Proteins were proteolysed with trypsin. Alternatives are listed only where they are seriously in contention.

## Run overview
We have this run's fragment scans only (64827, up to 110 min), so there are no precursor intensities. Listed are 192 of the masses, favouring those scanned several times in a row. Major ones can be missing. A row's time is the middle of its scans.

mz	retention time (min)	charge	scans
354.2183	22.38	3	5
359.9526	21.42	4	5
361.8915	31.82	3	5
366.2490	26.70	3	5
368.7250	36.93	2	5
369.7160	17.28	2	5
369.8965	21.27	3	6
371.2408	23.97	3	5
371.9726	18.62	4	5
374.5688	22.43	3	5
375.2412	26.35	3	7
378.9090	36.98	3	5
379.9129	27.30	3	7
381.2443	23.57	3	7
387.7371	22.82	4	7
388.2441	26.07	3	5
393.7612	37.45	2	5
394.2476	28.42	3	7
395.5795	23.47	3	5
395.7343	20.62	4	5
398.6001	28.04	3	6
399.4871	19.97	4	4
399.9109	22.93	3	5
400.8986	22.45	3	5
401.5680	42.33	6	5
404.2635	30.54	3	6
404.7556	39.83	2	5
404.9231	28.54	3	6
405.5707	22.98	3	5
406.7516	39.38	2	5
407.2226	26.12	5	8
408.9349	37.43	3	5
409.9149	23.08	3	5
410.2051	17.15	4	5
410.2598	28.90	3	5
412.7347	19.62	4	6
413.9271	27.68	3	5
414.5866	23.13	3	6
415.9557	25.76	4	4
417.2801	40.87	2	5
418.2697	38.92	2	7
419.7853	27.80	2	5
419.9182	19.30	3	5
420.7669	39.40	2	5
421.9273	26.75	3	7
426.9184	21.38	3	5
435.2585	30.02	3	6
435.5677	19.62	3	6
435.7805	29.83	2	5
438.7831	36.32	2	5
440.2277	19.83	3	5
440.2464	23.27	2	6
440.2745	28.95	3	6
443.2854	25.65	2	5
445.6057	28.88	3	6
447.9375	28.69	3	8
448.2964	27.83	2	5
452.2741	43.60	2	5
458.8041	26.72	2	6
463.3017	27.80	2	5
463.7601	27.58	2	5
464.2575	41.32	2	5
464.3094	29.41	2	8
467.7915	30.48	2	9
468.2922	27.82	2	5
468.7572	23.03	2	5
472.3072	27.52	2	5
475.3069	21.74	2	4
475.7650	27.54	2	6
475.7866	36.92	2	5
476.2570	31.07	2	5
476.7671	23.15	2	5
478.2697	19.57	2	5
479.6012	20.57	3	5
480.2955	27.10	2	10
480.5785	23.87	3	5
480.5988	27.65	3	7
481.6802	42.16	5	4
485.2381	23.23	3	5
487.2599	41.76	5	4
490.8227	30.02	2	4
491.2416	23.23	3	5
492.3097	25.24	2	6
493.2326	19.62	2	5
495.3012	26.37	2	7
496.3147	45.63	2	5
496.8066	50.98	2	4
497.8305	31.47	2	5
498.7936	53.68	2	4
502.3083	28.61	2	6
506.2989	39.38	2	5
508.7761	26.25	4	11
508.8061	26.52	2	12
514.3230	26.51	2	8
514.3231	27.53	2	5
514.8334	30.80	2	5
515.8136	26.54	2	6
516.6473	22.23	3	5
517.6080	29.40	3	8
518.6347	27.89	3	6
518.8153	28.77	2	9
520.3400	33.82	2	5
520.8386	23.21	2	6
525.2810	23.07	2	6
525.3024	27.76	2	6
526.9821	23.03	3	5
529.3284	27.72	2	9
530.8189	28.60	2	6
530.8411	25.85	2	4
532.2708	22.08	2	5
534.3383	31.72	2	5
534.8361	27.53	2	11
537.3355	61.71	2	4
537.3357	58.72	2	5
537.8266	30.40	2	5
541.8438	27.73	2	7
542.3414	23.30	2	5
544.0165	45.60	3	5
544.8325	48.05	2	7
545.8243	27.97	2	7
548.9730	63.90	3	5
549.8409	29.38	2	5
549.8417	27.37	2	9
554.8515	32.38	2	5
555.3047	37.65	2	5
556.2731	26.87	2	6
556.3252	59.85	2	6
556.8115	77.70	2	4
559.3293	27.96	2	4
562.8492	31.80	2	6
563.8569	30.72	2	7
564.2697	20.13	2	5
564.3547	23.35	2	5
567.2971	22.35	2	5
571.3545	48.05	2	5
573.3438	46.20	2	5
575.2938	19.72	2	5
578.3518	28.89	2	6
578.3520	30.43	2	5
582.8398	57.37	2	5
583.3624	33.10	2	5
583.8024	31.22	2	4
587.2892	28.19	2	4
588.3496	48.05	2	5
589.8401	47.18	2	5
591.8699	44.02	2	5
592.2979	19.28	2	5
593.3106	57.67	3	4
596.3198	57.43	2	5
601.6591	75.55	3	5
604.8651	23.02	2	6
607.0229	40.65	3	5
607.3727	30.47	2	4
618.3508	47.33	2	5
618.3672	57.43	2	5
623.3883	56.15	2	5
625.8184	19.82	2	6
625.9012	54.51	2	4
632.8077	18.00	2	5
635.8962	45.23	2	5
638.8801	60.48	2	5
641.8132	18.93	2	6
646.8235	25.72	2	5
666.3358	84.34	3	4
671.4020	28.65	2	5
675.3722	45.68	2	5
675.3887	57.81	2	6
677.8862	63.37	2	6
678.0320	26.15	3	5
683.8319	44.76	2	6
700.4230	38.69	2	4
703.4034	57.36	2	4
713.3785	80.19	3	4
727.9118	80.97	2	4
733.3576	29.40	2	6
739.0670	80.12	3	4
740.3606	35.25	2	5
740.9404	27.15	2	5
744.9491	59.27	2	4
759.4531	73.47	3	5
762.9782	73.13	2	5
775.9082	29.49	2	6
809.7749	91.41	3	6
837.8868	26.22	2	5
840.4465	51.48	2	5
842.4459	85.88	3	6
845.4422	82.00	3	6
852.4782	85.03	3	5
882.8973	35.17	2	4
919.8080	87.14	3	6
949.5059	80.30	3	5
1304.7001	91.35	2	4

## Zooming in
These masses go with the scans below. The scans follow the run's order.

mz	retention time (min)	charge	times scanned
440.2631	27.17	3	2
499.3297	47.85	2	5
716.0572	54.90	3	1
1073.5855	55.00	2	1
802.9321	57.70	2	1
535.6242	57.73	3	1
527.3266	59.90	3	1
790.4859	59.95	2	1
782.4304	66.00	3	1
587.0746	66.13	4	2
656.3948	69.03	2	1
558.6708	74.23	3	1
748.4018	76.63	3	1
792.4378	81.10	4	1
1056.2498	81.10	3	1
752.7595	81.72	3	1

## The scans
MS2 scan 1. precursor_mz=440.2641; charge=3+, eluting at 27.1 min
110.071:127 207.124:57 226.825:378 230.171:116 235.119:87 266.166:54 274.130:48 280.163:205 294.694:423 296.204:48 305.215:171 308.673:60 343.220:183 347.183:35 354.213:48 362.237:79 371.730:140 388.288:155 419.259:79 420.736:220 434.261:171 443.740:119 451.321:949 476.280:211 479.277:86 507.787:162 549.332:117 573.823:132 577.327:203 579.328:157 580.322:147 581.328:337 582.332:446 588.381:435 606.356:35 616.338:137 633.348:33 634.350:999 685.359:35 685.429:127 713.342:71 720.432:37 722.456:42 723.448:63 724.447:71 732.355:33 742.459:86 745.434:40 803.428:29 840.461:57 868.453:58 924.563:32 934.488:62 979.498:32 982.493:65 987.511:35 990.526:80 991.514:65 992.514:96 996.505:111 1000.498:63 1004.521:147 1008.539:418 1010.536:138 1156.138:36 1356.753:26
Fragment ions:
634.350	b5
451.321	y1
588.381	y2
294.694	y2^2
476.280	b3
577.327	b4
343.220	y3^2
305.215	tag ion
434.261	precursor-18^3
371.730	y4^2
616.338	b5-18
110.071	immonium H
685.429	y3
549.332	a4
235.119	int PH
479.277	y7^2
742.459	y4
362.237	b1
419.259	b2
724.447	y4-18
207.124	int PH-28
606.356	a5
Leading candidate: (tmtpro)-GGGTGPHK(tmtpro)
P(correct): 99%

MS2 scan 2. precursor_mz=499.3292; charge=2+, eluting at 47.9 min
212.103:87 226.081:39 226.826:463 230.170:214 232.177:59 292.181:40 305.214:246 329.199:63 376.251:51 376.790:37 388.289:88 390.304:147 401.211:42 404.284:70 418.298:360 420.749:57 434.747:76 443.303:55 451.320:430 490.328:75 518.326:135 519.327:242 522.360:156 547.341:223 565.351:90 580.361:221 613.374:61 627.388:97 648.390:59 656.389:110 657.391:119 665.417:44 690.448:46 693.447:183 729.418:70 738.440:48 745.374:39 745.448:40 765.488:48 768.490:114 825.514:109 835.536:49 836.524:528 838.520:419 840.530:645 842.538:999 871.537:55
Fragment ions: -
Leading candidate: not identified

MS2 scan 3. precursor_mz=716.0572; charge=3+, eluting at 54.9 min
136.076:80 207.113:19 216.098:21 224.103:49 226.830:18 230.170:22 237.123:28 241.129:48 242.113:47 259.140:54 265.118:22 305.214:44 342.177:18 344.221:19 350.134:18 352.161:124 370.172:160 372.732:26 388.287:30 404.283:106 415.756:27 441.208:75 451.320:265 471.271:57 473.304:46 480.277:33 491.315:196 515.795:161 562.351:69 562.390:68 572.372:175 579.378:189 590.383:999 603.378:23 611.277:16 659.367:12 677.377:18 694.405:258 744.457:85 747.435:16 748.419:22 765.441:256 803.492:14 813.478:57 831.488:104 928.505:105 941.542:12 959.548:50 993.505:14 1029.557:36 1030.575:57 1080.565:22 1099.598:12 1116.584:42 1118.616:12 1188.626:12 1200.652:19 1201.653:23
Fragment ions:
590.383	b3
451.320	y1
694.405	y3
765.441	y4
491.315	b2
579.378	y2
572.372	b3-18
370.172	int PGSQ
404.283	b1
928.505	y5
831.488	b6
744.457	b5
136.076	immonium Y
441.208	int PGSQA
562.351	y2-17
562.390	a3
1030.575	b8
813.478	b6-18
959.548	b7
224.103	int PGS-18
242.113	int PGS
473.304	b2-18
305.214	tag ion
1116.584	y7
1029.557	y6
237.123	int TY-28
1201.653	b10-18+i
265.118	int TY
748.419	y4-17
216.098	int SQ
1200.652	b10-18
350.134	int YAD
677.377	y3-17
747.435	y4-18
803.492	a6
941.542	b7-18
1099.598	b9-18
Leading candidate: (tmtpro)-VSVPGSQASTYADQK(tmtpro)
P(correct): 99%

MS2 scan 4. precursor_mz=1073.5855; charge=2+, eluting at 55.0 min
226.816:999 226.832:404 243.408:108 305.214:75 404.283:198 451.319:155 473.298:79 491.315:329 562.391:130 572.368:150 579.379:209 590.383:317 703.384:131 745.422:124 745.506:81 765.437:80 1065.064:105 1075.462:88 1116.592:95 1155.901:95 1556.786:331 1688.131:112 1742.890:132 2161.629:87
The same neutral mass as scan 3, at another charge and at about the same time. Recurring here: scan 3's b1, b2, b3, y1, y2, y4 and y7.
Fragment ions:
1556.786	y12
491.315	b2
590.383	b3
579.379	y2
404.283	b1
451.319	y1
572.368	b3-18
1742.890	y14
562.391	a3
1065.064	precursor-17^2
1116.592	y7
765.437	y4
305.214	tag ion
Leading candidate: (tmtpro)-VSVPGSQASTYADQK(tmtpro)
P(correct): 99%

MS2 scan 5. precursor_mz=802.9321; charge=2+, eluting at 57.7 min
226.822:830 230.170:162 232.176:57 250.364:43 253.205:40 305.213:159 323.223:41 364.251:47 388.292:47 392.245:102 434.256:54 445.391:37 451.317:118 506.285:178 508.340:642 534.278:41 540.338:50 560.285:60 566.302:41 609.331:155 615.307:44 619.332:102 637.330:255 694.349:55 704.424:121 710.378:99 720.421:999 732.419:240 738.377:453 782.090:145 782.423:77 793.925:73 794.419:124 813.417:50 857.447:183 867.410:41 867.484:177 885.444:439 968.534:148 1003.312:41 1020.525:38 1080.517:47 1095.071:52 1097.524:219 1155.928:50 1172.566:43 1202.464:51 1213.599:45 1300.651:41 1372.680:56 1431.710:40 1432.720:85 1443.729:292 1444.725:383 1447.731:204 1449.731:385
Fragment ions:
720.421	y4
508.340	y2
738.377	b4
885.444	b5
637.330	b3
1097.524	b7
857.447	a5
506.285	b2
867.484	y5
305.213	tag ion
609.331	a3
968.534	y6
794.419	precursor-17^2
451.317	y1
392.245	b1
710.378	a4
793.925	precursor-18^2
364.251	a1
Leading candidate: (tmtpro)-SNMTFPDGK(tmtpro)
P(correct): 99%

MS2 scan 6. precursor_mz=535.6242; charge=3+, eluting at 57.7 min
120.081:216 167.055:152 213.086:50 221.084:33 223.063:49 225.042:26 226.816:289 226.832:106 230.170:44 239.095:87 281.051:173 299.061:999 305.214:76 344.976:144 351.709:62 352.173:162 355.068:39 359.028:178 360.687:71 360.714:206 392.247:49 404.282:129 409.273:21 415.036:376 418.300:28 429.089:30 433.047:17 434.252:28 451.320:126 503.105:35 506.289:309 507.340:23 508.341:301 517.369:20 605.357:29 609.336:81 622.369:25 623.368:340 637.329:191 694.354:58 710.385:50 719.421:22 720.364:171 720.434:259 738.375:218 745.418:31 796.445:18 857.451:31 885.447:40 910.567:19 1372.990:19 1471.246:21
Same neutral mass as scan 5, in a different charge state and at about the same time. The peaks in common include that scan's b1, b2, b3, b4, b5, y1 and y2.
Fragment ions:
623.368	y3
506.289	b2
508.341	y2
738.375	b4
120.081	immonium F
360.714	y4^2
637.329	b3
720.364	b4-18
451.320	y1
609.336	a3
305.214	tag ion
351.709	y4-18^2
213.086	int PD
710.385	a4
392.247	b1
885.447	b5
857.451	a5
605.357	y3-18
434.252	y5^2
Leading candidate: (tmtpro)-SNMTFPDGK(tmtpro)
P(correct): 99%

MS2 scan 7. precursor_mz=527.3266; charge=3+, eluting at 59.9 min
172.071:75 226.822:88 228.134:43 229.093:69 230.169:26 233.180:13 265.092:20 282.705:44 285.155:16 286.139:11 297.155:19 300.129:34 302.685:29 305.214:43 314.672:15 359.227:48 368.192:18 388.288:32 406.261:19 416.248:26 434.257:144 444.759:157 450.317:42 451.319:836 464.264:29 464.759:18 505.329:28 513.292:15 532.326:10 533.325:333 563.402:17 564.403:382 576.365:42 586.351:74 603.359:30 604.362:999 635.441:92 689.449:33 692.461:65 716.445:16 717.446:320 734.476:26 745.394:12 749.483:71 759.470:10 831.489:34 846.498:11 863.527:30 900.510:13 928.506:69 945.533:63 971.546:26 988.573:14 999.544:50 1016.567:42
Fragment ions:
604.362	b3
451.319	y1
564.403	y2
533.325	b2
717.446	b4
434.257	b1
635.441	y3
172.071	int NG
586.351	b3-18
749.483	y5
229.093	int NGG
928.506	b7-17
692.461	y4
945.533	b7
999.544	b8-17
282.705	y2^2
228.134	int IN
305.214	tag ion
576.365	a3
1016.567	b8
300.129	int NGGA
831.489	b5
689.449	a4
863.527	y6
505.329	a2
406.261	a1
285.155	int ING
988.573	a8
846.498	y6-17
Leading candidate: (tmtpro)-EVAINGGALK(tmtpro)
P(correct): 99%

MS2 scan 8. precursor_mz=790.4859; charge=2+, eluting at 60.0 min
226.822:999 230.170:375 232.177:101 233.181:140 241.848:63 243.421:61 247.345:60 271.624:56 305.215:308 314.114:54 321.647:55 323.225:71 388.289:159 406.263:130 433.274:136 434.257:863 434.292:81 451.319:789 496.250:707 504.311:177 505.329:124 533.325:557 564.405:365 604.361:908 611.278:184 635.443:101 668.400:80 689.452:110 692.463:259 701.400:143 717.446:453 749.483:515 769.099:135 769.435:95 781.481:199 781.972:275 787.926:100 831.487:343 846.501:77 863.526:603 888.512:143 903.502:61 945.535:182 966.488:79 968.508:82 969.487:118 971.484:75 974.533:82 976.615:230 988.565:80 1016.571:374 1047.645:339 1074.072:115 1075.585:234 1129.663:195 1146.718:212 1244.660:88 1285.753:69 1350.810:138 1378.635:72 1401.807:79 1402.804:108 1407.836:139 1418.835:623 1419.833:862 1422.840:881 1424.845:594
The same neutral mass as scan 7, at another charge and at about the same time. The peaks in common include that scan's b7, b8, y1, y2, y3, y4, y5 and y6.
Fragment ions:
604.361	b3
434.257	b1
451.319	y1
863.526	y6
533.325	b2
749.483	y5
717.446	b4
1016.571	b8
564.405	y2
831.487	b5
1047.645	y8
305.215	tag ion
781.972	precursor-17^2
692.463	y4
976.615	y7
1146.718	y9
781.481	precursor-18^2
1129.663	b9
945.535	b7
888.512	b6
406.263	a1
505.329	a2
689.452	a4
635.443	y3
434.292	y1-17
846.501	y6-17
Leading candidate: (tmtpro)-EVAINGGALK(tmtpro)
P(correct): 99%

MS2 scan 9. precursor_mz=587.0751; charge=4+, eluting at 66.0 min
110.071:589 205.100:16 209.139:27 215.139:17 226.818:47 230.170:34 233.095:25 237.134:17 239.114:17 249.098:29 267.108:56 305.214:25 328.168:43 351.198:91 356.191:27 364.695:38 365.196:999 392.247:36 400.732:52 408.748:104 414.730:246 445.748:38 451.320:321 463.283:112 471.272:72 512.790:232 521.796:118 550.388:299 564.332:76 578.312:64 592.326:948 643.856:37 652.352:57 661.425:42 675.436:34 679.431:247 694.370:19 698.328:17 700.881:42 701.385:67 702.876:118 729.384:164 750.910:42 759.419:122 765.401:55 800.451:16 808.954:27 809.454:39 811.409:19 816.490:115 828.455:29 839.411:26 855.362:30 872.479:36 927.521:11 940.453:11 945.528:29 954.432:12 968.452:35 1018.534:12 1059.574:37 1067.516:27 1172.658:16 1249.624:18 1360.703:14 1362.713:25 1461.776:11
Fragment ions:
365.196	b4^2
592.326	b3
110.071	immonium H
451.320	y1
550.388	y2
679.431	y3
414.730	b5^2
512.790	b7-18^2
729.384	b4
759.419	y10^2
521.796	b7^2
702.876	y9^2
816.490	y4
463.283	b2
408.748	y4^2
564.332	a3
471.272	b6^2
701.385	a4
578.312	b8-18^2
652.352	y8^2
267.108	int EH
765.401	b11^2
750.910	y10-17^2
661.425	y3-18
700.881	b10^2
809.454	y11^2+i
643.856	b9^2
1059.574	y6
392.247	b1
945.528	y5
249.098	int EH-18
828.455	b5
209.139	int HV-28
808.954	y11^2
356.191	b4-18^2
305.214	tag ion
233.095	int TM
694.370	y9-17^2
239.114	int EH-28
215.139	int LT
237.134	int HV
1172.658	y7
205.100	int TM-28
927.521	y5-18
Leading candidate: (tmtpro)-SAEHVLTMLNEHEVK(tmtpro)
P(correct): 99%

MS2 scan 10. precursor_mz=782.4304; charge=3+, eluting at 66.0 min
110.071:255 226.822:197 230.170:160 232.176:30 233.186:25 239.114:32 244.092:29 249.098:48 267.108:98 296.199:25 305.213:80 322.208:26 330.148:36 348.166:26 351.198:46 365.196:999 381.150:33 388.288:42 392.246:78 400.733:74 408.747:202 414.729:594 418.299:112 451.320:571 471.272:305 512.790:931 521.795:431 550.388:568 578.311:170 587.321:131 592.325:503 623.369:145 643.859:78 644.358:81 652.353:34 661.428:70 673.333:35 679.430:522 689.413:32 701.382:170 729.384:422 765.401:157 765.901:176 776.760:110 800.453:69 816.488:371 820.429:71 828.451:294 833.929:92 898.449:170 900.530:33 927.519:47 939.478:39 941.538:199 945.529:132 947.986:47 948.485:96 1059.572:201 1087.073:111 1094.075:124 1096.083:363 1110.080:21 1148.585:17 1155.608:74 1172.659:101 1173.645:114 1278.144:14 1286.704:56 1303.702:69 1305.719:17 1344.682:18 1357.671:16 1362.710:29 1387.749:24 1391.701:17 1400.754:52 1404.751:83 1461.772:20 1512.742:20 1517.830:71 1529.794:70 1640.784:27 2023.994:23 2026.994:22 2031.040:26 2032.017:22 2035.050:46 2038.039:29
The same neutral mass as scan 9, in a different charge state and at about the same time. Shared peaks include scan 9's y2, y3, y4, y4^2, y5, y6, y7 and y8^2.
Fragment ions:
365.196	b4^2
512.790	b7-18^2
414.729	b5^2
451.320	y1
550.388	y2
679.430	y3
592.325	b3
521.795	b7^2
729.384	b4
816.488	y4
471.272	b6^2
828.451	b5
110.071	immonium H
408.747	y4^2
1059.572	y6
941.538	b6
765.901	b11^2+i
578.311	b8-18^2
898.449	b13^2
765.401	b11^2
945.529	y5
587.321	b8^2
776.760	precursor-17^3
1172.659	y7
267.108	int EH
948.485	b14^2+i
833.929	b12^2
1404.751	y9
644.358	b9^2+i
305.213	tag ion
643.859	b9^2
392.246	b1
1155.608	b8-18
1517.830	y10
1529.794	b11
1303.702	y8
800.453	a5
1286.704	b9
1400.754	b10
249.098	int EH-18
927.519	y5-18
947.986	b14^2
939.478	b14-17^2
652.353	y8^2
381.150	int NEH
239.114	int EH-28
244.092	int NE
Leading candidate: (tmtpro)-SAEHVLTMLNEHEVK(tmtpro)
P(correct): 99%

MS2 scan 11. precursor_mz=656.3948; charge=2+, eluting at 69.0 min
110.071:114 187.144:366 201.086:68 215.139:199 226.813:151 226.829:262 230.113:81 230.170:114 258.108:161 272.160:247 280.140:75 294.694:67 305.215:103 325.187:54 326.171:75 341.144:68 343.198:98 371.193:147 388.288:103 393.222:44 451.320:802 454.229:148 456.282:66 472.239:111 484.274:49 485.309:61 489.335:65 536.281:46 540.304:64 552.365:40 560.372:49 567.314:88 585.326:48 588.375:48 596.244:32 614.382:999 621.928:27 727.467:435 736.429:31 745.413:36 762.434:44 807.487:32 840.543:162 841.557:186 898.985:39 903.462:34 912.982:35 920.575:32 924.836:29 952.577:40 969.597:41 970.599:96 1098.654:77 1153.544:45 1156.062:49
Fragment ions:
614.382	y2
451.320	y1
727.467	y3
187.144	a2
272.160	b3
215.139	b2
840.543	y4
258.108	int GAE
454.229	b5-18
371.193	int LGAE
472.239	b5
305.215	tag ion
343.198	b4
567.314	b6-18
201.086	int AE
325.187	b4-18
585.326	b6
969.597	y5
Leading candidate: TLGAELLYK(tmtpro)
P(correct): 99%

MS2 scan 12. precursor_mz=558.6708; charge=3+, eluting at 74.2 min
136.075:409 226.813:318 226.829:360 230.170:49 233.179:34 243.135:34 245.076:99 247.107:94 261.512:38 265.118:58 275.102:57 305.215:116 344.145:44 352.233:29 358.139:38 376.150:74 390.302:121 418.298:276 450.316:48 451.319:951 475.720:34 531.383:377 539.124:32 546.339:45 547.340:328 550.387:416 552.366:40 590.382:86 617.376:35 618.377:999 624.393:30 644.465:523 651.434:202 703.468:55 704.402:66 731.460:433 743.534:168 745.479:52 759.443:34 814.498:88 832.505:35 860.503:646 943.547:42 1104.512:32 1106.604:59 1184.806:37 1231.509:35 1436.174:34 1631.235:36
Fragment ions:
618.377	b3
451.319	y1
860.503	b5
731.460	b4
550.387	y2
136.075	immonium Y
547.340	b2
418.298	b1
651.434	y3
390.302	a1
305.215	tag ion
247.107	int YT-18
814.498	y4
590.382	a3
1106.604	b7-18
265.118	int YT
703.468	a4
943.547	y5
832.505	a5
243.135	int IE
Leading candidate: (tmtpro)-IEAIEYTVK(tmtpro)
P(correct): 99%

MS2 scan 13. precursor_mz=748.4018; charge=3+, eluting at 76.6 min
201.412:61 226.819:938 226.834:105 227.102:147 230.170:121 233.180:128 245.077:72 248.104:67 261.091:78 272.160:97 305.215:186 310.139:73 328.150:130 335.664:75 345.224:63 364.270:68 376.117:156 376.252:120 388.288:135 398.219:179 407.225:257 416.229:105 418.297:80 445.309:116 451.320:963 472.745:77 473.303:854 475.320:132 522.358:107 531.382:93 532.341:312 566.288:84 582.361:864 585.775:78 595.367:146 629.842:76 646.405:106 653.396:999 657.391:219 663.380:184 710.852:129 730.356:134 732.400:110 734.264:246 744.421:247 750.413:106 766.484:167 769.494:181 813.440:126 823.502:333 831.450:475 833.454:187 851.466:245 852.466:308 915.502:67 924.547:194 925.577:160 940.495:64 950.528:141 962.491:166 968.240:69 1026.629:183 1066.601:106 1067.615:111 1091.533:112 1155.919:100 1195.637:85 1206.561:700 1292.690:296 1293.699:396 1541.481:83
Fragment ions:
653.396	y3
451.320	y1
582.361	y2
473.303	b2
1206.561	b9
831.450	b6
823.502	y5
744.421	b5
657.391	b4
924.547	y6
305.215	tag ion
766.484	y4
962.491	b7
376.117	int MED
813.440	b6-18
445.309	a2
1091.533	b8
272.160	int ITG
261.091	int ME
245.077	int ED
Leading candidate: (tmtpro)-PAPSSSMEDITGIAMK(tmtpro)
P(correct): 99%

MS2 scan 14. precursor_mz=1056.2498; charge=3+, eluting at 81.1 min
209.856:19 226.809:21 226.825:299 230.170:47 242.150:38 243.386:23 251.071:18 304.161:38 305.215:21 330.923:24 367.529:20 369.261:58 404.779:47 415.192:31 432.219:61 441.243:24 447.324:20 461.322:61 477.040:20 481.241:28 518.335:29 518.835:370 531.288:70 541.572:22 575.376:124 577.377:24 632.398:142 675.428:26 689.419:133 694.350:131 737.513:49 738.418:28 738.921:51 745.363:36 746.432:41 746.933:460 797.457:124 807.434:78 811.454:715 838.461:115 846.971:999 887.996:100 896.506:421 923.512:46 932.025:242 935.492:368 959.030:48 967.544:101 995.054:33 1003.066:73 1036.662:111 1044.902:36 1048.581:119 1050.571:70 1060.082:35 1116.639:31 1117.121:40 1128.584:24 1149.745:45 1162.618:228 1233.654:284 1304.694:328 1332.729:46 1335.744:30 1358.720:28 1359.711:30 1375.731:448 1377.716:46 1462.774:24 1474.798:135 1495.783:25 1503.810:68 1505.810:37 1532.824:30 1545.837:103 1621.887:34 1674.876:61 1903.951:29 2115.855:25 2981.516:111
Fragment ions:
846.971	b10^2
811.454	b9^2
746.933	b8^2
1375.731	y13
896.506	b11^2
518.835	b4^2
935.492	y8
1304.694	y12
1233.654	y11
932.025	b12^2
1162.618	y10
632.398	b6^2
1474.798	y14
689.419	b7^2
694.350	y5
575.376	b5^2
1048.581	y9
838.461	b10-17^2
1036.662	b4
1545.837	y15
967.544	b13^2
887.996	b11-17^2
807.434	y6
1003.066	b14^2
1050.571	precursor-17^3
531.288	y4
461.322	b3^2
432.219	y3
1674.876	y16
369.261	b1^2
737.513	b1
959.030	b13-17^2
404.779	b2^2
923.512	b12-17^2
1149.745	b5
242.150	int AVA
304.161	y2
1060.082	b15^2
1621.887	b9
415.192	y3-17
1903.951	y18
738.418	b8-17^2
305.215	tag ion
Leading candidate: (tmtpro)-K(tmtpro)ALDINNDEAVAAANLGAIYVQER
P(correct): 99%

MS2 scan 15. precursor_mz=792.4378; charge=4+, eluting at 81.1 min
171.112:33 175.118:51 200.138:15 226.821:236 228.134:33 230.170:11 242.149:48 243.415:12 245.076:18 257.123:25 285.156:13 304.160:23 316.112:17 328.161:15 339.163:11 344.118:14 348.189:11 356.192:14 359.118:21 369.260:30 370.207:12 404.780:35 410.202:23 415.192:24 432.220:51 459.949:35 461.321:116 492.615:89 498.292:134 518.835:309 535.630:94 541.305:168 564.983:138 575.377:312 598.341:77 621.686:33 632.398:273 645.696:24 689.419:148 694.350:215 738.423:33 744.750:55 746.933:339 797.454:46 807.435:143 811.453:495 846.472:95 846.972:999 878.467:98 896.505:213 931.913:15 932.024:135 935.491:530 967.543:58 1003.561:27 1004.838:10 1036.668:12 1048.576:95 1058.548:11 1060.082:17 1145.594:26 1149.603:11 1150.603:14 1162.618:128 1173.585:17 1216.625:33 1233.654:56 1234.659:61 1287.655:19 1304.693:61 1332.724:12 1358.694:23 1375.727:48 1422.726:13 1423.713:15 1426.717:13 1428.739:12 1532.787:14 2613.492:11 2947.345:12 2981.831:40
Same neutral mass as scan 14, in a different charge state and at about the same time. Shared peaks include scan 14's y5, y6, y8, y9, y10, y11, y12 and y13.
Fragment ions:
846.972	b10^2
935.491	y8
811.453	b9^2
746.933	b8^2
575.377	b5^2
518.835	b4^2
632.398	b6^2
694.350	y5
896.505	b11^2
689.419	b7^2
807.435	y6
932.024	b12^2
1162.618	y10
461.321	b3^2
878.467	y7
1048.576	y9
1304.693	y12
1234.659	y11+i
967.543	b13^2
1233.654	y11
175.118	y1
432.220	y3
242.149	int AVA
1375.727	y13
404.780	b2^2
171.112	int AV
1216.625	y11-17
228.134	int IN
738.423	b8-17^2
369.260	b1^2
1145.594	y10-17
257.123	int AAN
415.192	y3-17
1358.694	y13-17
304.160	y2
359.118	int NDE
1287.655	y12-17
245.076	int DE
316.112	int DEA
1060.082	b15^2
328.161	int AAAN
200.138	int IN-28
344.118	int NND
356.192	int ANLG
285.156	int NLG
370.207	int AANL
1036.668	b4
339.163	y5-17^2
348.189	int AIY
Leading candidate: (tmtpro)-K(tmtpro)ALDINNDEAVAAANLGAIYVQER
P(correct): 99%

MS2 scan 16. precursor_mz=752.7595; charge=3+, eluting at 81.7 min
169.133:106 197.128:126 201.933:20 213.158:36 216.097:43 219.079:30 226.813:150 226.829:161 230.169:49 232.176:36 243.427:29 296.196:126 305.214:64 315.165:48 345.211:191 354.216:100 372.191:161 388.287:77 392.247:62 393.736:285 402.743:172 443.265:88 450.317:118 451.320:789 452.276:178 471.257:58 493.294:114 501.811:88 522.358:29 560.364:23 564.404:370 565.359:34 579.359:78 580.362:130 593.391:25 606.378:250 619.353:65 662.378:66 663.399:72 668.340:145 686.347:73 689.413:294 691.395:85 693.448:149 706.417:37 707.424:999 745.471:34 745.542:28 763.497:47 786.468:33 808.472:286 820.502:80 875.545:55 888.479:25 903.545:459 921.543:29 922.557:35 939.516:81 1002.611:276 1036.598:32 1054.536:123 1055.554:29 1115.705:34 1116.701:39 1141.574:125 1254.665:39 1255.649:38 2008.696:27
Fragment ions:
707.424	b4
451.320	y1
903.545	b6
564.404	y2
689.413	b4-18
808.472	y4
1002.611	b7
606.378	b3
693.448	y3
197.128	int PV
296.196	int PVV
1141.574	y7
1054.536	y6
493.294	b2
169.133	int PV-28
939.516	y5
305.214	tag ion
392.247	b1
1254.665	y8
1116.701	b8+i
213.158	int VI
1115.705	b8
786.468	b5-18
Leading candidate: (tmtpro)-STLTPVVISN(deam)MDEIK(tmtpro)
P(correct): 99%

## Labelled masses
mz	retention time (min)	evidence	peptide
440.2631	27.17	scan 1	(tmtpro)-GGGTGPHK(tmtpro)
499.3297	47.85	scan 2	unassigned
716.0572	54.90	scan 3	(tmtpro)-VSVPGSQASTYADQK(tmtpro)
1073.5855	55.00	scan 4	(tmtpro)-VSVPGSQASTYADQK(tmtpro)
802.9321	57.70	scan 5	(tmtpro)-SNMTFPDGK(tmtpro)
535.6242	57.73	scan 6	(tmtpro)-SNMTFPDGK(tmtpro)
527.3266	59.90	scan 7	(tmtpro)-EVAINGGALK(tmtpro)
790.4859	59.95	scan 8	(tmtpro)-EVAINGGALK(tmtpro)
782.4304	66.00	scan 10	(tmtpro)-SAEHVLTMLNEHEVK(tmtpro)
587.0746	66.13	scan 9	(tmtpro)-SAEHVLTMLNEHEVK(tmtpro)
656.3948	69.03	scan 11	TLGAELLYK(tmtpro)
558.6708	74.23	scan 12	(tmtpro)-IEAIEYTVK(tmtpro)
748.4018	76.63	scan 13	(tmtpro)-PAPSSSMEDITGIAMK(tmtpro)
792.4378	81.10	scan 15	(tmtpro)-K(tmtpro)ALDINNDEAVAAANLGAIYVQER
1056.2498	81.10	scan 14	(tmtpro)-K(tmtpro)ALDINNDEAVAAANLGAIYVQER
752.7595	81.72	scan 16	(tmtpro)-STLTPVVISN(deam)MDEIK(tmtpro)